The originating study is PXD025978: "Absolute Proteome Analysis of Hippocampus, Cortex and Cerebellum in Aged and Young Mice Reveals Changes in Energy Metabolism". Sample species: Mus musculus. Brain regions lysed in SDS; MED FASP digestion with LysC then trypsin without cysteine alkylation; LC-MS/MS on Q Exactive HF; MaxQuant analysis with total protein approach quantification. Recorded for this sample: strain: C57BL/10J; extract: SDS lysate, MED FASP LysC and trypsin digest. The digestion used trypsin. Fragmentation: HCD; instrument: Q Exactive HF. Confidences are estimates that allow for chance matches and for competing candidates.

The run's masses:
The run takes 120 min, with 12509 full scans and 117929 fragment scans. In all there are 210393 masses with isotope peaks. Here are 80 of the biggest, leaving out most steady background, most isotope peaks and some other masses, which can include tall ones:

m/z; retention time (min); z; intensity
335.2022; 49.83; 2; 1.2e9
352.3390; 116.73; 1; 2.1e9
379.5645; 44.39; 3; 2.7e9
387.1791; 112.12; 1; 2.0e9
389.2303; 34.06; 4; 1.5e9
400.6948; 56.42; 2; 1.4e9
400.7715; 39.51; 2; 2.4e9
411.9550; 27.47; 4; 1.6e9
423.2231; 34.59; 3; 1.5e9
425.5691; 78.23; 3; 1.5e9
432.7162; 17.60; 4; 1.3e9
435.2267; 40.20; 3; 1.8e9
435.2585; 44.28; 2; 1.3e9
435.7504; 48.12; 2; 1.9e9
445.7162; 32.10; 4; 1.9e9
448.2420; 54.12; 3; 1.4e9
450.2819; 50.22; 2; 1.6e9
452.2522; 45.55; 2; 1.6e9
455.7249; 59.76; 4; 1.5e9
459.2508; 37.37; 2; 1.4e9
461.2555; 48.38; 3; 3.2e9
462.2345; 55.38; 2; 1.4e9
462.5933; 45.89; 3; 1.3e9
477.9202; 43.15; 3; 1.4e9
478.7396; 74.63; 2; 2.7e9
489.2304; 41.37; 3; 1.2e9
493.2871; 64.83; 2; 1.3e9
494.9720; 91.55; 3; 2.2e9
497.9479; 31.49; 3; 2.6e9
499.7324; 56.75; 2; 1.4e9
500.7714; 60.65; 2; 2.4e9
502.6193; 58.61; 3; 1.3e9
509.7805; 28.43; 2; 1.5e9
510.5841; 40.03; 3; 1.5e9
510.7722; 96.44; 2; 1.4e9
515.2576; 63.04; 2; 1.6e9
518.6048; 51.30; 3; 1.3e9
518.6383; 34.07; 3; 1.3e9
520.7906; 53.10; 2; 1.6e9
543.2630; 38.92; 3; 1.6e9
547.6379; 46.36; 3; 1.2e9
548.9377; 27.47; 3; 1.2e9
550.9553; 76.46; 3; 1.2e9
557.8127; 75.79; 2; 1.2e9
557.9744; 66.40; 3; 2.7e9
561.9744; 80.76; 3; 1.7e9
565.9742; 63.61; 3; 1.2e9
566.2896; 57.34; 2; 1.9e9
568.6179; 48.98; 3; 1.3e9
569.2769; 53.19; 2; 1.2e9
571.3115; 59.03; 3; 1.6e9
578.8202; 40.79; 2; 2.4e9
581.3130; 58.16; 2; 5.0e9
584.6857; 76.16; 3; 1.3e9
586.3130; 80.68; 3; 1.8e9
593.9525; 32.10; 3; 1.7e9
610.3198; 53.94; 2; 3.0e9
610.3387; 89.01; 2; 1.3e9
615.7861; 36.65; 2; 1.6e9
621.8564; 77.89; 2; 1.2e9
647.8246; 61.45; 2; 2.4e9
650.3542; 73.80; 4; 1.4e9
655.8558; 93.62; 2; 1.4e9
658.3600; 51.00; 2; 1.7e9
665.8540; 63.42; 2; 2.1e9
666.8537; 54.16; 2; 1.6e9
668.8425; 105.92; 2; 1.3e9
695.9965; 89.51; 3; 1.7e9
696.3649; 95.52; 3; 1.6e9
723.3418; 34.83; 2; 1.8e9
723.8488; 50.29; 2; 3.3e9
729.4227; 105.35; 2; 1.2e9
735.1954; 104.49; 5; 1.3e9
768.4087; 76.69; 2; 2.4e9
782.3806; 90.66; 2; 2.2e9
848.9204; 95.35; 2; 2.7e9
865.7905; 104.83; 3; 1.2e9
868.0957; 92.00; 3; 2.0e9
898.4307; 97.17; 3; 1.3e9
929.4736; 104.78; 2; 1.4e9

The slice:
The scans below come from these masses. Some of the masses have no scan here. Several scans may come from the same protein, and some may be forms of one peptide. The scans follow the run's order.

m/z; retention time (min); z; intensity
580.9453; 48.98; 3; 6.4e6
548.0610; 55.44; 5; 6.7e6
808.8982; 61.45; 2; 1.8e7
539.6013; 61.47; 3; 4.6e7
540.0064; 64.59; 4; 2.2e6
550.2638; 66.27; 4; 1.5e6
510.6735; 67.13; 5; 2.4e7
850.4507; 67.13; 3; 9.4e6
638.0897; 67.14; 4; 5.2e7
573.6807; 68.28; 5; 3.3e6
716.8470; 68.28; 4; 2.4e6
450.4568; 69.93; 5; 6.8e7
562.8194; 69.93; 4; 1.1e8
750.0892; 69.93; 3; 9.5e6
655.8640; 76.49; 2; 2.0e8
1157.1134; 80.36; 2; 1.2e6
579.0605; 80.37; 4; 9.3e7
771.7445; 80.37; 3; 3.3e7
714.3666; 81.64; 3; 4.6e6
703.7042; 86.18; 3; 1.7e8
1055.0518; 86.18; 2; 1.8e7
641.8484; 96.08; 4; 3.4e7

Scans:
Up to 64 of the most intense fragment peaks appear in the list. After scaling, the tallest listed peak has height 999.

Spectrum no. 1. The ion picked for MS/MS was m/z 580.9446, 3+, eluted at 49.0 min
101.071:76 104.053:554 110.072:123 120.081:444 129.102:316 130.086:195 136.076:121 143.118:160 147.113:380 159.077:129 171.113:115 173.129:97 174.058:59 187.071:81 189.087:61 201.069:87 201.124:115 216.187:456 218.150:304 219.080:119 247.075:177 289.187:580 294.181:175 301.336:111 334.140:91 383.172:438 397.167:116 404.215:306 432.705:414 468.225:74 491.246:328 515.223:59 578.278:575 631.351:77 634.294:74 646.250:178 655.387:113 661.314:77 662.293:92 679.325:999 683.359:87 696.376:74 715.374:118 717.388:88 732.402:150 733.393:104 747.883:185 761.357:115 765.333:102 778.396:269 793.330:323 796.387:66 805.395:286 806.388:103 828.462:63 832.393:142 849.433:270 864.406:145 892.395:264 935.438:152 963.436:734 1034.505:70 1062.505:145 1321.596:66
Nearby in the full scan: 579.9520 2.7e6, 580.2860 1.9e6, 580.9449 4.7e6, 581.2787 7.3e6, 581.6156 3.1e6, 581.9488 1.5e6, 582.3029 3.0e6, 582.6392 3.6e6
Candidate: MDENRFVAVTSSN[+0.9840]AAK
Certainty: near certain
Could also be: none close
Source protein: Dihydropyrimidinase-related protein 5 (Dpysl5, Q9EQF6)
Peaks accounted for:
ion	m/z
immonium M	104.053
immonium F	120.081
y1-H2O	129.102
y1-NH3	130.086
internal VA-CO	143.118
y1	147.113
internal N[+0.9840]A-CO	159.077
internal VA	171.113
internal N[+0.9840]A	187.071
internal TS	189.087
y2-NH3	201.124
y2	218.150
a2	219.080
b2	247.075
y3	289.187
b6 2+	397.167
y4	404.215
y5	491.246
internal DENR	515.223
y6	578.278
y7-H2O	661.314
y7	679.325
y13 2+	683.359
y14 2+	747.883
a6	765.333
y8	778.396
b6	793.330
y15-H2O 2+	796.387
y15 2+	805.395
y9	849.433
a7	864.406
b7	892.395
a8	935.438
b8	963.436
a9	1034.505
b9	1062.505

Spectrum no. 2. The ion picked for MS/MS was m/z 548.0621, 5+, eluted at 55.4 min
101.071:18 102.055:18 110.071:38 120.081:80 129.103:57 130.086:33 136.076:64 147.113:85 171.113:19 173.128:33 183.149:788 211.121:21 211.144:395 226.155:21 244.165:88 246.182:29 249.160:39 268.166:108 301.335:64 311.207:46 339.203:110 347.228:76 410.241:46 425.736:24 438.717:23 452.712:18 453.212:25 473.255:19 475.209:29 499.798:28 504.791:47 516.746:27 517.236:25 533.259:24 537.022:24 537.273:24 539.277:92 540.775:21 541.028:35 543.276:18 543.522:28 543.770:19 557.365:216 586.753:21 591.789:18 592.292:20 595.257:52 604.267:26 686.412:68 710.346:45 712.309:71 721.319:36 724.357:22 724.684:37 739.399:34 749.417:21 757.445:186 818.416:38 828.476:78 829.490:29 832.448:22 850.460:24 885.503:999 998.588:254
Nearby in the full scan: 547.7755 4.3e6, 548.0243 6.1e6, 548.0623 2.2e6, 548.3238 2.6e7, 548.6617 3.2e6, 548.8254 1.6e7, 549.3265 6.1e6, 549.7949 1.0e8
Candidate: HGGMRDLHESSFSLSGSQIDDHVPK
Certainty: very likely
Could also be: none close
Source protein: Dihydropyrimidinase-related protein 5 (Dpysl5, Q9EQF6)
Peaks accounted for:
ion	m/z
immonium Q	101.071
immonium E	102.055
immonium H	110.071
immonium F	120.081
y1-H2O	129.103
y1-NH3	130.086
y1	147.113
y2-H2O	226.155
y2	244.165
b8 2+	452.712
b9 2+	517.236
y11 2+	591.789
y11 2+ isotope	592.292
b11-H2O 2+	595.257
b11 2+	604.267
y6	710.346
b13-H2O 2+	712.309
b13 2+	721.319

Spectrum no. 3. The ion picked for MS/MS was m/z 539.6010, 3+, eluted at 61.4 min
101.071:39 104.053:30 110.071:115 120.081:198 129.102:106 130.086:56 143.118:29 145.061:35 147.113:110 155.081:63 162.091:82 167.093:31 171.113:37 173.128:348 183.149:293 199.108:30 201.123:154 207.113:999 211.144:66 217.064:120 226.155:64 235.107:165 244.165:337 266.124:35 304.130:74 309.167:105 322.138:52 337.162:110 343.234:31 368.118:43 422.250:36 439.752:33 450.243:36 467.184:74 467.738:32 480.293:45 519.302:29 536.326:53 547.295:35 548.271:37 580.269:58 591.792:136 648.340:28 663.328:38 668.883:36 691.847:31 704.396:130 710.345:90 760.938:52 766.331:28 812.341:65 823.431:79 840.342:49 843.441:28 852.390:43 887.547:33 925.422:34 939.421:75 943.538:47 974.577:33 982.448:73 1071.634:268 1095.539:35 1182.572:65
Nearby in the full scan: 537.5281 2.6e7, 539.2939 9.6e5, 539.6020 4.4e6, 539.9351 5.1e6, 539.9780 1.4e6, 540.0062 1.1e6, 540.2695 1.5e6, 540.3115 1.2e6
Against scan 2, this peptide measures about 1119.49 Da lighter. Recurring here: scan 2's y1, y2, y6 and y11 2+.
Candidate: SFSLSGSQIDDHVPK
Certainty: near certain
Could also be: none close
Source protein: Dihydropyrimidinase-related protein 5 (Dpysl5, Q9EQF6)
Peaks accounted for:
ion	m/z
immonium Q	101.071
immonium H	110.071
immonium F	120.081
y1-H2O	129.102
y1-NH3	130.086
internal SG	145.061
y1	147.113
internal SL-CO	173.128
internal SL	201.123
a2	207.113
y2-H2O	226.155
b2	235.107
y2	244.165
b3-H2O	304.130
b3	322.138
y3	343.234
internal DDH	368.118
internal DDHV	467.184
y8-NH3 2+	467.738
y4	480.293
y10 2+	548.271
y11 2+	591.792
y13 2+	691.847
y6	710.345
y7	823.431
y10	1095.539
y11	1182.572

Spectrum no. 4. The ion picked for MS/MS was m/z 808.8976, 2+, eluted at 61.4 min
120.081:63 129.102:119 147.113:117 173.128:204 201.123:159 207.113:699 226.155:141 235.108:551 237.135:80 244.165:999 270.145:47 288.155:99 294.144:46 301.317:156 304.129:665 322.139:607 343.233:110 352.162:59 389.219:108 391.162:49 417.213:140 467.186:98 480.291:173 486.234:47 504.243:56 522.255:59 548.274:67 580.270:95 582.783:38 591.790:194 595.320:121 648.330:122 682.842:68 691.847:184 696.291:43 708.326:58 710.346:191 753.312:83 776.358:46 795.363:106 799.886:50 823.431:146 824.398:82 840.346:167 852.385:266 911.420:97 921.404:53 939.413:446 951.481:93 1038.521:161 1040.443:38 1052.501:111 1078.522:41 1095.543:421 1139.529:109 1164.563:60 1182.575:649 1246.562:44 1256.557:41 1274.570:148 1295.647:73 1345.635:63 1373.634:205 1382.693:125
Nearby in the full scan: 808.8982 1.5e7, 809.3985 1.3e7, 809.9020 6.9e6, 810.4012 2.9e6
The same neutral mass as scan 3, in a different charge state and at about the same time. Shared peaks include scan 3's y4, y6, y7, y10, y10 2+, y11, y11 2+ and y13 2+.
Candidate: SFSLSGSQIDDHVPK
Certainty: near certain
Could also be: none close
Source protein: Dihydropyrimidinase-related protein 5 (Dpysl5, Q9EQF6)
Peaks accounted for:
ion	m/z
immonium F	120.081
y1-H2O	129.102
y1	147.113
internal SL-CO	173.128
internal SL	201.123
a2	207.113
y2-H2O	226.155
b2	235.108
internal HV	237.135
y2	244.165
internal SLS-H2O	270.145
internal SLS	288.155
a3	294.144
b3-H2O	304.129
b3	322.139
y3	343.233
internal DHV	352.162
b4-H2O	417.213
internal DDHV	467.186
y4	480.291
b5-H2O	504.243
b5	522.255
y10 2+	548.274
y11-H2O 2+	582.783
y11 2+	591.790
y5	595.320
y12 2+	648.330
y13-H2O 2+	682.842
y13 2+	691.847
y6	710.346
b8-H2O	776.358
parent-H2O 2+	799.886
y7	823.431
y8	951.481
y9	1038.521
y10-NH3	1078.522
y10	1095.543
y11-H2O	1164.563
y11	1182.575
a12	1246.562
b12-H2O	1256.557
b12	1274.570
y12	1295.647
a13	1345.635
b13	1373.634
y13	1382.693

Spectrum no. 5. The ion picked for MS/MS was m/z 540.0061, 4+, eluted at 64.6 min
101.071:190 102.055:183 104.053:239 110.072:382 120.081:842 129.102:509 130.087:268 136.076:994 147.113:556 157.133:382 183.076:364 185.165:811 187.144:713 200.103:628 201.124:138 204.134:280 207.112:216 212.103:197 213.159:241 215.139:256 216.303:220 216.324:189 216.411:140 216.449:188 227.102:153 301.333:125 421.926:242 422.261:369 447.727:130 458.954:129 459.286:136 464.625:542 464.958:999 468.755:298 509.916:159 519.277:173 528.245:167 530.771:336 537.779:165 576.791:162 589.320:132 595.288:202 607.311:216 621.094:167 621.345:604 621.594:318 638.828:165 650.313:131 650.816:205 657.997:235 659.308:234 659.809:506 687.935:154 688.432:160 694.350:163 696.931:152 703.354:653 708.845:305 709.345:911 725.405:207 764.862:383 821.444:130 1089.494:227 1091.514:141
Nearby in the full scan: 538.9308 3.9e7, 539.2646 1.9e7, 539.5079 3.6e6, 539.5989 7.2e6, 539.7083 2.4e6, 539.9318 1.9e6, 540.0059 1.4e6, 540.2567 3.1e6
Candidate: AYSPEFYFDTPNPTRSHK
Certainty: very likely
Could also be: none close
Source protein: MAM domain-containing glycosylphosphatidylinositol anchor protein 1 (Mdga1, Q0PMG2)
Peaks accounted for:
ion	m/z
immonium E	102.055
immonium H	110.072
immonium F	120.081
y1-H2O	129.102
y1-NH3	130.087
immonium Y	136.076
y1	147.113
a2	207.112
y8 2+	468.755
y9 2+	519.277
y10 2+	576.791
y6	725.405
y7-H2O	821.444

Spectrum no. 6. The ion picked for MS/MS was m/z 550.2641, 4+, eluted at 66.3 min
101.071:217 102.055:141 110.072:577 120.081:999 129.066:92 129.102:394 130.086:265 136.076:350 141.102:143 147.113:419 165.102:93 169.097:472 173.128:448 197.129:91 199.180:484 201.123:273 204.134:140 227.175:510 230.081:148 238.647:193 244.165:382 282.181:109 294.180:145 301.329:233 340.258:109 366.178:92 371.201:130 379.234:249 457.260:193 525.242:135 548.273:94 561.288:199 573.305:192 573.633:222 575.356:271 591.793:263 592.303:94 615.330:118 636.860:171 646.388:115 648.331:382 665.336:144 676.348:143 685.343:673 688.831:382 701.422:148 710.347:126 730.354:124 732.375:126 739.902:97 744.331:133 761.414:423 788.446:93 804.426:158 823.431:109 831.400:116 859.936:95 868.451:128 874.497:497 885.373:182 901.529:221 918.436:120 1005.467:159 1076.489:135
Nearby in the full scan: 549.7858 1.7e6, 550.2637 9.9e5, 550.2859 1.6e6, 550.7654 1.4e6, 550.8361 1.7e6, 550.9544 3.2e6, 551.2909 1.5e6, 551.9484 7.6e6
Against scan 2, this peptide measures about 538.25 Da lighter. Recurring here: that scan's y1, y2, y6 and y11 2+.
Candidate: DLHESSFSLSGSQIDDHVPK
Certainty: very likely
Could also be: none close
Source protein: Dihydropyrimidinase-related protein 5 (Dpysl5, Q9EQF6)
Peaks accounted for:
ion	m/z
immonium Q	101.071
immonium E	102.055
immonium H	110.072
immonium F	120.081
y1-H2O	129.102
y1-NH3	130.086
y1	147.113
a2	201.123
y2	244.165
b3	366.178
y10 2+	548.273
y11 2+	591.793
y12 2+	648.331
y6	710.347
y7	823.431
b8-H2O	885.373

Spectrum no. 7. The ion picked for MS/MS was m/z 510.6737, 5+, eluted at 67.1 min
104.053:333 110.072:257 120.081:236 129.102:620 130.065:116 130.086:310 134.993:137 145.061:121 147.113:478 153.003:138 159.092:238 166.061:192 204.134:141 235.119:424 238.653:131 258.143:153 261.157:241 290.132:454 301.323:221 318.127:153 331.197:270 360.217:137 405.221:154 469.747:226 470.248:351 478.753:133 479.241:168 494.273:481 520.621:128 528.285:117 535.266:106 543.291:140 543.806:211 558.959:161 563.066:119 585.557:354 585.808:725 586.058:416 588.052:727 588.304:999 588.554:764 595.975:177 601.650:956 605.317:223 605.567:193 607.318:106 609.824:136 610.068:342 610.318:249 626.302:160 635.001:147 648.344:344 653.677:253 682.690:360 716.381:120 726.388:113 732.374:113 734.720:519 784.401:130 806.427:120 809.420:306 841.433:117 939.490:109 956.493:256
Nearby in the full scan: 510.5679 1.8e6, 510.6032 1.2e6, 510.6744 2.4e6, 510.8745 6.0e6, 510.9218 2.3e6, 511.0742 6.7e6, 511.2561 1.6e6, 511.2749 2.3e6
Candidate: IPHGVSGVQDRMSVVWERGVVGGK
Certainty: near certain
Could also be: none close
Source protein: Dihydropyrimidinase-related protein 5 (Dpysl5, Q9EQF6)
Peaks accounted for:
ion	m/z
immonium M	104.053
immonium H	110.072
y1-H2O	129.102
y1-NH3	130.086
y1	147.113
immonium W	159.092
y2	204.134
y3	261.157
b4	405.221
y9 2+	494.273
y14 3+	520.621
y10 2+	543.806
y15 3+	558.959
y16 3+	601.650
b7	648.344
y18 3+	653.677
y19 3+	682.690
b14 2+	732.374
y21 3+	734.720

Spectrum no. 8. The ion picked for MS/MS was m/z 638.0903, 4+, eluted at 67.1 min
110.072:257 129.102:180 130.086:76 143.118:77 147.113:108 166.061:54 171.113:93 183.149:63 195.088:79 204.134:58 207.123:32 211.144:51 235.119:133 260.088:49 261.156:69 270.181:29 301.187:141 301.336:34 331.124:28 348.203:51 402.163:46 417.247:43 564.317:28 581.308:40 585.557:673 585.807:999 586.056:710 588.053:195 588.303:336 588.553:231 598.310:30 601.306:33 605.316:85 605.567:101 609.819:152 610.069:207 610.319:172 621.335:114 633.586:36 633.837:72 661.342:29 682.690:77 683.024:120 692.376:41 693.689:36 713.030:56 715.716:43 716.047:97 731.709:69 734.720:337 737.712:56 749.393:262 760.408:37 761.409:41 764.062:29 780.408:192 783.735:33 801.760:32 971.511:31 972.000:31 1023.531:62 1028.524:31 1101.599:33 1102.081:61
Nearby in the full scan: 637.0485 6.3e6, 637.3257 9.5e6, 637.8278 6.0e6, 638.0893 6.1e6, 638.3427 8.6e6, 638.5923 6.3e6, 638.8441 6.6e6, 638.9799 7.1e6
The same neutral mass as scan 7, at another charge and at about the same time. Recurring here: that scan's y1, y2, y3, y19 3+ and y21 3+.
Candidate: IPHGVSGVQDRMSVVWERGVVGGK
Certainty: very likely
Could also be: none close
Source protein: Dihydropyrimidinase-related protein 5 (Dpysl5, Q9EQF6)
Peaks accounted for:
ion	m/z
immonium H	110.072
y1-H2O	129.102
y1-NH3	130.086
y1	147.113
a2	183.149
y2	204.134
b2	211.144
y3	261.156
b3	348.203
y22 4+	585.557
y22 4+ isotope	585.807
y22 4+ 2nd isotope	586.056
y23 4+	609.819
y23 4+ isotope	610.069
y23 4+ 2nd isotope	610.319
parent-H2O 4+	633.586
parent-NH3 4+	633.837
y19 3+	682.690
y19 3+ isotope	683.024
y20 3+	715.716
y20 3+ isotope	716.047
y21 3+	734.720
y22 3+	780.408
y19 2+	1023.531

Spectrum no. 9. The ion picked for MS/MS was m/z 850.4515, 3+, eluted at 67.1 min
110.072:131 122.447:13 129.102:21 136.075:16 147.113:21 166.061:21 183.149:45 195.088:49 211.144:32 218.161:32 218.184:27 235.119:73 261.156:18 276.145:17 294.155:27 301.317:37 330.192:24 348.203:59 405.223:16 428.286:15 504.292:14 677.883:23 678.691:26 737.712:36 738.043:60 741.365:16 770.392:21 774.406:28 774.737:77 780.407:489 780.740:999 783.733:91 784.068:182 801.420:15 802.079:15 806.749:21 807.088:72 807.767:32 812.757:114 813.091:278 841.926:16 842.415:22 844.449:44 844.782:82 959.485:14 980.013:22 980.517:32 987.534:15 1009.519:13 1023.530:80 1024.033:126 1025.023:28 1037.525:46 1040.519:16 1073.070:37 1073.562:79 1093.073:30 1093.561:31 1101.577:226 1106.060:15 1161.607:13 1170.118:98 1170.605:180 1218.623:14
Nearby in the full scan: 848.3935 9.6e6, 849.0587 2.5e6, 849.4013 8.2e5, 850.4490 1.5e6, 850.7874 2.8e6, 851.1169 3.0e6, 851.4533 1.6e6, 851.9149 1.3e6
Same neutral mass as scan 7, at another charge and at about the same time. Recurring here: that scan's b4, y1 and y3.
Candidate: IPHGVSGVQDRMSVVWERGVVGGK
Certainty: very likely
Could also be: none close
Source protein: Dihydropyrimidinase-related protein 5 (Dpysl5, Q9EQF6)
Peaks accounted for:
ion	m/z
immonium H	110.072
y1-H2O	129.102
y1	147.113
a2	183.149
b2	211.144
y3	261.156
internal HGV	294.155
b3-H2O	330.192
b3	348.203
b4	405.223
b5	504.292
y22 3+	780.407
y22 3+ isotope	780.740
y23 3+	812.757
y23 3+ isotope	813.091
parent-H2O 3+	844.449
parent-NH3 3+	844.782
y18 2+	980.013
y18 2+ isotope	980.517
y9	987.534
y19 2+	1023.530
y19 2+ isotope	1024.033
b19-NH3 2+	1037.525
y20 2+	1073.070
y21-NH3 2+	1093.073
y21 2+	1101.577
y22 2+	1170.118
y23 2+	1218.623

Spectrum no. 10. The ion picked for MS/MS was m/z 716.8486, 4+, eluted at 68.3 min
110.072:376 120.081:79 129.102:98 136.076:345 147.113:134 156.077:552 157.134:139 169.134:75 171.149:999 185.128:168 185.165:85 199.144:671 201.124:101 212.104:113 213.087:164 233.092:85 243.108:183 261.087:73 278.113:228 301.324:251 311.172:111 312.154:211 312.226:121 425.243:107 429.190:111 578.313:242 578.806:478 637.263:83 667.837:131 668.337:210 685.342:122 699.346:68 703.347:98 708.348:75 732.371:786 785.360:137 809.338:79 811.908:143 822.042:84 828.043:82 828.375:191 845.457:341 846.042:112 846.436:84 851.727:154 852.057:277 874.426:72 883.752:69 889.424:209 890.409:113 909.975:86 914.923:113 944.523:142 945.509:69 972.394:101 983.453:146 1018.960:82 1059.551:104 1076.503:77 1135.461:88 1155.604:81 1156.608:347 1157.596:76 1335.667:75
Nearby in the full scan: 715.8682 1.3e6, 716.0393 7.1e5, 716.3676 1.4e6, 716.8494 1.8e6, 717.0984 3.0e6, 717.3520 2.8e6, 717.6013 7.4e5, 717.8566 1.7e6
Candidate: VVLAETTNAHATLTGLHYYHQDWSH
Certainty: near certain
Could also be: none close
Source protein: Dihydropyrimidinase-related protein 5 (Dpysl5, Q9EQF6)
Peaks accounted for:
ion	m/z
immonium H	110.072
immonium Y	136.076
y1	156.077
a2	171.149
b2	199.144
y2	243.108
b3	312.226
y3	429.190
y6	809.338
y21 3+	828.043
y21 3+ isotope	828.375
y22 3+	851.727
y22 3+ isotope	852.057
y23 3+	889.424
y15 2+	914.923
y7	972.394
y16 2+	983.453
y17 2+	1018.960
y8	1135.461

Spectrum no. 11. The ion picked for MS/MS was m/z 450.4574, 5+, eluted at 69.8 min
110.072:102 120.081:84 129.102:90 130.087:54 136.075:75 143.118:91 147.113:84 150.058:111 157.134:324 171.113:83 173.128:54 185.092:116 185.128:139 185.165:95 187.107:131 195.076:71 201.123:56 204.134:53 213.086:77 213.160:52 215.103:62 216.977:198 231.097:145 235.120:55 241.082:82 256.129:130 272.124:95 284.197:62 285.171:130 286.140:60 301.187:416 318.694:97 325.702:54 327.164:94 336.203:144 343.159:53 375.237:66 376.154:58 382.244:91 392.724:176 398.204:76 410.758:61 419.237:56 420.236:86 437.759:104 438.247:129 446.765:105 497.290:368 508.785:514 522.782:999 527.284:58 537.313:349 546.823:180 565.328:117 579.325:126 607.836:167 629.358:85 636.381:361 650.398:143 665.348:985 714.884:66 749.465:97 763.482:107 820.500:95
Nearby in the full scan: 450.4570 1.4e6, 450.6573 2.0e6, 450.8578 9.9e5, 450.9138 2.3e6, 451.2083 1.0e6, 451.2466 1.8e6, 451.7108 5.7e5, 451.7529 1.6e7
Candidate: VRGVDRTPYLGDVAIVVHPGK
Certainty: near certain
Could also be: none close
Source protein: Dihydropyrimidinase-related protein 5 (Dpysl5, Q9EQF6)
Peaks accounted for:
ion	m/z
immonium H	110.072
b2-NH3 2+	120.081
y1-H2O	129.102
y1-NH3	130.087
immonium Y	136.075
internal LG-CO	143.118
y1	147.113
internal AI-CO	157.134
internal LG	171.113
internal AI	185.128
internal IV-CO	185.165
y2-NH3	187.107
y2	204.134
internal IV	213.160
internal VD	215.103
internal HP	235.120
internal GVD	272.124
internal VAI	284.197
internal LGD	286.140
y3	301.187
y6 2+	318.694
internal VVH	336.203
internal GDVA	343.159
y7 2+	375.237
b7 2+	392.724
y8 2+	410.758
y4-H2O	420.236
y4	438.247
b9 2+	522.782
y5	537.313
b10 2+	579.325
b11 2+	607.836
y6	636.381
b12 2+	665.348
b13 2+	714.884
y7	749.465
y8	820.500

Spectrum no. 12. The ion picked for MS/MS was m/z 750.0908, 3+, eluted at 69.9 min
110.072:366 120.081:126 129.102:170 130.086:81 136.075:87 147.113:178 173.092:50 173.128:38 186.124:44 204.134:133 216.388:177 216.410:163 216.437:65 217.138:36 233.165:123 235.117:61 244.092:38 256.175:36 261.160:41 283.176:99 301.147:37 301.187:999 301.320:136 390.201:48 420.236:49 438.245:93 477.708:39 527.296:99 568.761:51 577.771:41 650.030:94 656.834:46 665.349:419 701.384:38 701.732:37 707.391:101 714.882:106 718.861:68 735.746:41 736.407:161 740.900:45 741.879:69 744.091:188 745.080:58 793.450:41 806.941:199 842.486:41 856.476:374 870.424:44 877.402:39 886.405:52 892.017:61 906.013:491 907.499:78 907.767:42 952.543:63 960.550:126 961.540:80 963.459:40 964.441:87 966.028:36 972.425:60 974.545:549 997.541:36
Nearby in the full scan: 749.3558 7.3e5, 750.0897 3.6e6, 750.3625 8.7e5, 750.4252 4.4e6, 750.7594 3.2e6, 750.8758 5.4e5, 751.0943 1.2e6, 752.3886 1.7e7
Same neutral mass as scan 11, in a different charge state and at about the same time. The peaks in common include scan 11's b12 2+, b13 2+, y1, y2, y3 and y4.
Candidate: VRGVDRTPYLGDVAIVVHPGK
Certainty: near certain
Could also be: none close
Source protein: Dihydropyrimidinase-related protein 5 (Dpysl5, Q9EQF6)
Peaks accounted for:
ion	m/z
immonium H	110.072
b2-NH3 2+	120.081
y1-H2O	129.102
y1-NH3	130.086
immonium Y	136.075
y1	147.113
y2-H2O	186.124
y2	204.134
internal HP	235.117
b2	256.175
y3-H2O	283.176
y3	301.187
y4-H2O	420.236
y4	438.245
b5	527.296
b12-NH3 2+	656.834
b12 2+	665.349
b13 2+	714.882
parent-H2O 3+	744.091
b15 2+	806.941
b16 2+	856.476
b17 2+	906.013
b18-NH3 2+	966.028
b18 2+	974.545

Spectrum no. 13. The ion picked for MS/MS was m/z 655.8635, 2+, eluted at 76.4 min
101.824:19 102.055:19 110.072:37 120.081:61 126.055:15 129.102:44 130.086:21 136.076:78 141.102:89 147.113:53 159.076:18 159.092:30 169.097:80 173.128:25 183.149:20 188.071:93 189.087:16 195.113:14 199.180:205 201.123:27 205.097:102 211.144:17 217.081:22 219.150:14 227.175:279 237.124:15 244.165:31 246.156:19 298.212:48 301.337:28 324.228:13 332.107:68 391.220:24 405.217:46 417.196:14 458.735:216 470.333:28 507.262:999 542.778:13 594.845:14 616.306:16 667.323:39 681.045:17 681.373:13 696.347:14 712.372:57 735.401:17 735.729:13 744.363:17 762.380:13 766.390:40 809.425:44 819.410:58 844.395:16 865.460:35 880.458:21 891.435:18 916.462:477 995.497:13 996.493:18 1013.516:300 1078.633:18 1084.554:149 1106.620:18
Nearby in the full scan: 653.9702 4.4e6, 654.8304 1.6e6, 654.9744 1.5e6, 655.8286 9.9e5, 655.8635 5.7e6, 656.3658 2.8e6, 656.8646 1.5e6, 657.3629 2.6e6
Candidate: ILAPPGGRSSGIW
Certainty: near certain
Could also be: none close
Source protein: Dihydropyrimidinase-related protein 5 (Dpysl5, Q9EQF6)
Peaks accounted for:
ion	m/z
internal AP-CO	141.102
immonium W	159.092
internal AP	169.097
internal PP	195.113
a2	199.180
y1	205.097
b2	227.175
b3	298.212
y9 2+	458.735
y10 2+	507.262
y11 2+	542.778
y8	819.410
y9	916.462
y10-H2O	995.497
y10-NH3	996.493
y10	1013.516
a12	1078.633
y11	1084.554
b12	1106.620

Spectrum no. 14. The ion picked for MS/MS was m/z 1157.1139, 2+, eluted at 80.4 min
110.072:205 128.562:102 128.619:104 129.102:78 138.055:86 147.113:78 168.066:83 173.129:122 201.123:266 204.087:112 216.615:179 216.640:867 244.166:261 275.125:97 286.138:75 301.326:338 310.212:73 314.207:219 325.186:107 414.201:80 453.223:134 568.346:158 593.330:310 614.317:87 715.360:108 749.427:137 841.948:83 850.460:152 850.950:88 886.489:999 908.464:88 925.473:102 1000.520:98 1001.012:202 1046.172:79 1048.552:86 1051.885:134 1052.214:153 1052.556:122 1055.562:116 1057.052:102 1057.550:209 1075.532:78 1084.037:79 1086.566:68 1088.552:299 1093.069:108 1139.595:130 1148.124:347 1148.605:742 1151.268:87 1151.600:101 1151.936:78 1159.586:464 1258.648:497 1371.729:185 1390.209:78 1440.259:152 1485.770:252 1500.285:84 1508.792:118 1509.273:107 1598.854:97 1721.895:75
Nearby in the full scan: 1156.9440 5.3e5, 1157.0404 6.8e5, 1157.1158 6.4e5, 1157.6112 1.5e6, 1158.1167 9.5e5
Candidate: SLLANDTLNIVASDHRPFTTK
Certainty: near certain
Could also be: none close
Source protein: Dihydropyrimidinase-related protein 5 (Dpysl5, Q9EQF6)
Peaks accounted for:
ion	m/z
immonium H	110.072
y1-H2O	129.102
y1	147.113
a2	173.129
b2	201.123
b3	314.207
internal LAND	414.201
y5	593.330
b6	614.317
b7	715.360
y6	749.427
y15-NH3 2+	841.948
y15 2+	850.460
y7	886.489
b9-NH3	925.473
y18 2+	1000.520
y19-NH3 2+	1048.552
b10	1055.562
y19 2+	1057.052
y19 2+ isotope	1057.550
b20-NH3 2+	1075.532
y9	1088.552
parent-H2O 2+	1148.124
parent-NH3 2+	1148.605
y10	1159.586
y11	1258.648
y12	1371.729
y13	1485.770
y14	1598.854

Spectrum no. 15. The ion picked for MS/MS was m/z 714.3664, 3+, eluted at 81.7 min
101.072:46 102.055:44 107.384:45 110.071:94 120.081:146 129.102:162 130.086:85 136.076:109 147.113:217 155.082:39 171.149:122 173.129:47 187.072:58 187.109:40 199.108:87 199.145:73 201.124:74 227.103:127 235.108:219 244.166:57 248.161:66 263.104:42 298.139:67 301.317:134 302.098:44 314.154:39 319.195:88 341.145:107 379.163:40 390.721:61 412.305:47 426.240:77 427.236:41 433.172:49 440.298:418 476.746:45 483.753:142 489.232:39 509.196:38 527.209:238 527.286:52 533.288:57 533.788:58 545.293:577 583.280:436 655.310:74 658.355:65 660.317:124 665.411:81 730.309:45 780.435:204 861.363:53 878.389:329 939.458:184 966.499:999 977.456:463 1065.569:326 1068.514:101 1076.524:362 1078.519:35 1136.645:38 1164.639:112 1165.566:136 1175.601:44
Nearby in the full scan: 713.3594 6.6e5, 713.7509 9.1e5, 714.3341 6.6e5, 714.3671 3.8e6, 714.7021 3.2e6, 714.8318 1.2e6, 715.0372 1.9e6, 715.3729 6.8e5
Candidate: GRIIPGADADVVVW[+31.9898]DPEATK
Certainty: very likely
Could also be: none close
Source protein: Dihydropyrimidinase-related protein 5 (Dpysl5, Q9EQF6)
Peaks accounted for:
ion	m/z
immonium E	102.055
y1-H2O	129.102
y1-NH3	130.086
y1	147.113
internal PG	155.082
internal VV-CO	171.149
internal AD	187.072
internal PE-CO	199.108
internal VV	199.145
internal PE	227.103
y2	248.161
internal PEA	298.139
internal DAD	302.098
y3	319.195
internal PGAD	341.145
b8 2+	390.721
a4	412.305
b9 2+	426.240
internal VW[+31.9898]D	433.172
b4	440.298
b10 2+	483.753
y8 2+	489.232
internal PGADAD	527.209
y5-H2O	527.286
b11 2+	533.288
b11 2+ isotope	533.788
y5	545.293
y6	660.317
b7	665.411
b8	780.435
y7-NH3	861.363
y7	878.389
b10	966.499
y8	977.456
b11	1065.569
y9	1076.524
a12	1136.645
b12	1164.639
y10	1175.601

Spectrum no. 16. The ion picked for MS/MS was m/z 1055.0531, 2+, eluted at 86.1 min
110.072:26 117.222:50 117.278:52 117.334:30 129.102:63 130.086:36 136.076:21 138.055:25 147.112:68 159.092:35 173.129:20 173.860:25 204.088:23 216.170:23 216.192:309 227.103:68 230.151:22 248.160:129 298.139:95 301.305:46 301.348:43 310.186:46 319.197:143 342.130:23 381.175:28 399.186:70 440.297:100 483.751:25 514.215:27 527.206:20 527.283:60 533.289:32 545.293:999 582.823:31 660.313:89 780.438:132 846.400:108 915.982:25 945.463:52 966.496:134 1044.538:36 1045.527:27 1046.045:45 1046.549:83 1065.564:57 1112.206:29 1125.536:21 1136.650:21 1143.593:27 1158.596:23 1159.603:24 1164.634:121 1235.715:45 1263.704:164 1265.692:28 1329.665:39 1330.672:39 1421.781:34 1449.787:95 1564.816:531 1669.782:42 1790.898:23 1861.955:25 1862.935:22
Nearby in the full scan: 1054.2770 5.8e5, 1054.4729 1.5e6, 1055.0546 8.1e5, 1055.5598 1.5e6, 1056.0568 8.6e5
Compared with scan 15, this peptide measures about 31.99 Da lighter. Shared peaks include that scan's b11, b11 2+, b12, y1, y2, y3, y5 and y6. Moved by the same mass: scan 15's y7 to 846.400, y8 to 945.463, y9 to 1044.538, y10 to 1143.593.
Candidate: GRIIPGADADVVVWDPEATK
Certainty: near certain
Could also be: none close
Source protein: Dihydropyrimidinase-related protein 5 (Dpysl5, Q9EQF6)
Peaks accounted for:
ion	m/z
y1-H2O	129.102
y1-NH3	130.086
y1	147.112
immonium W	159.092
internal PE	227.103
y2-H2O	230.151
y2	248.160
internal PEA	298.139
b3-NH3	310.186
y3	319.197
internal DPE	342.130
internal PEAT	399.186
b4	440.297
b10 2+	483.751
internal PGADAD	527.206
y5-H2O	527.283
b11 2+	533.289
y5	545.293
b12 2+	582.823
y6	660.313
b8	780.438
y7	846.400
y8	945.463
b10	966.496
y9	1044.538
parent-H2O 2+	1046.045
parent-NH3 2+	1046.549
b11	1065.564
y10	1143.593
b12	1164.634
a13	1235.715
b13	1263.704
y12	1329.665
y12 isotope	1330.672
a14	1421.781
b14	1449.787
b15	1564.816
y16	1669.782
b17	1790.898
b18	1861.955

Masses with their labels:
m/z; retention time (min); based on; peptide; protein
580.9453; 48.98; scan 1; MDENRFVAVTSSN[+0.9840]AAK; Dpysl5
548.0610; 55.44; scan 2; HGGMRDLHESSFSLSGSQIDDHVPK; Dpysl5
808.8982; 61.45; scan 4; SFSLSGSQIDDHVPK; Dpysl5
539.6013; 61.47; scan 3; SFSLSGSQIDDHVPK; Dpysl5
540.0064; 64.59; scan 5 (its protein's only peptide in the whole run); AYSPEFYFDTPNPTRSHK; Mdga1 (rests on one peptide)
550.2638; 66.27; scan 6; DLHESSFSLSGSQIDDHVPK; Dpysl5
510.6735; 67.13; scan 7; IPHGVSGVQDRMSVVWERGVVGGK; Dpysl5
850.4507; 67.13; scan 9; IPHGVSGVQDRMSVVWERGVVGGK; Dpysl5
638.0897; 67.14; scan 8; IPHGVSGVQDRMSVVWERGVVGGK; Dpysl5
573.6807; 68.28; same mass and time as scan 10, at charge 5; VVLAETTNAHATLTGLHYYHQDWSH; Dpysl5
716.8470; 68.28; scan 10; VVLAETTNAHATLTGLHYYHQDWSH; Dpysl5
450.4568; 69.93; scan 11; VRGVDRTPYLGDVAIVVHPGK; Dpysl5
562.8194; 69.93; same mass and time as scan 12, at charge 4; VRGVDRTPYLGDVAIVVHPGK; Dpysl5
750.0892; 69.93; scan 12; VRGVDRTPYLGDVAIVVHPGK; Dpysl5
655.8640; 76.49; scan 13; ILAPPGGRSSGIW; Dpysl5
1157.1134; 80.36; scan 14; SLLANDTLNIVASDHRPFTTK; Dpysl5
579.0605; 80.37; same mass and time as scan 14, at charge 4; SLLANDTLNIVASDHRPFTTK; Dpysl5
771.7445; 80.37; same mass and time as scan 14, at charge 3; SLLANDTLNIVASDHRPFTTK; Dpysl5
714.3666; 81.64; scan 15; GRIIPGADADVVVW[+31.9898]DPEATK; Dpysl5
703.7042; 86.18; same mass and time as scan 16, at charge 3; GRIIPGADADVVVWDPEATK; Dpysl5
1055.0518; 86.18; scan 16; GRIIPGADADVVVWDPEATK; Dpysl5
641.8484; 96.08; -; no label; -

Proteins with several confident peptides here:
- Scans 1, 2, 3, 4, 6, 7, 8, 9, 10, 11, 12, 13, 14, 15 and 16: 10 peptides of Dihydropyrimidinase-related protein 5 (Dpysl5, Q9EQF6). These scans cover residues 266-290, 312-332, 344-383, 392-411, 484-504, 522-546 and 552-564 of its 564 residues.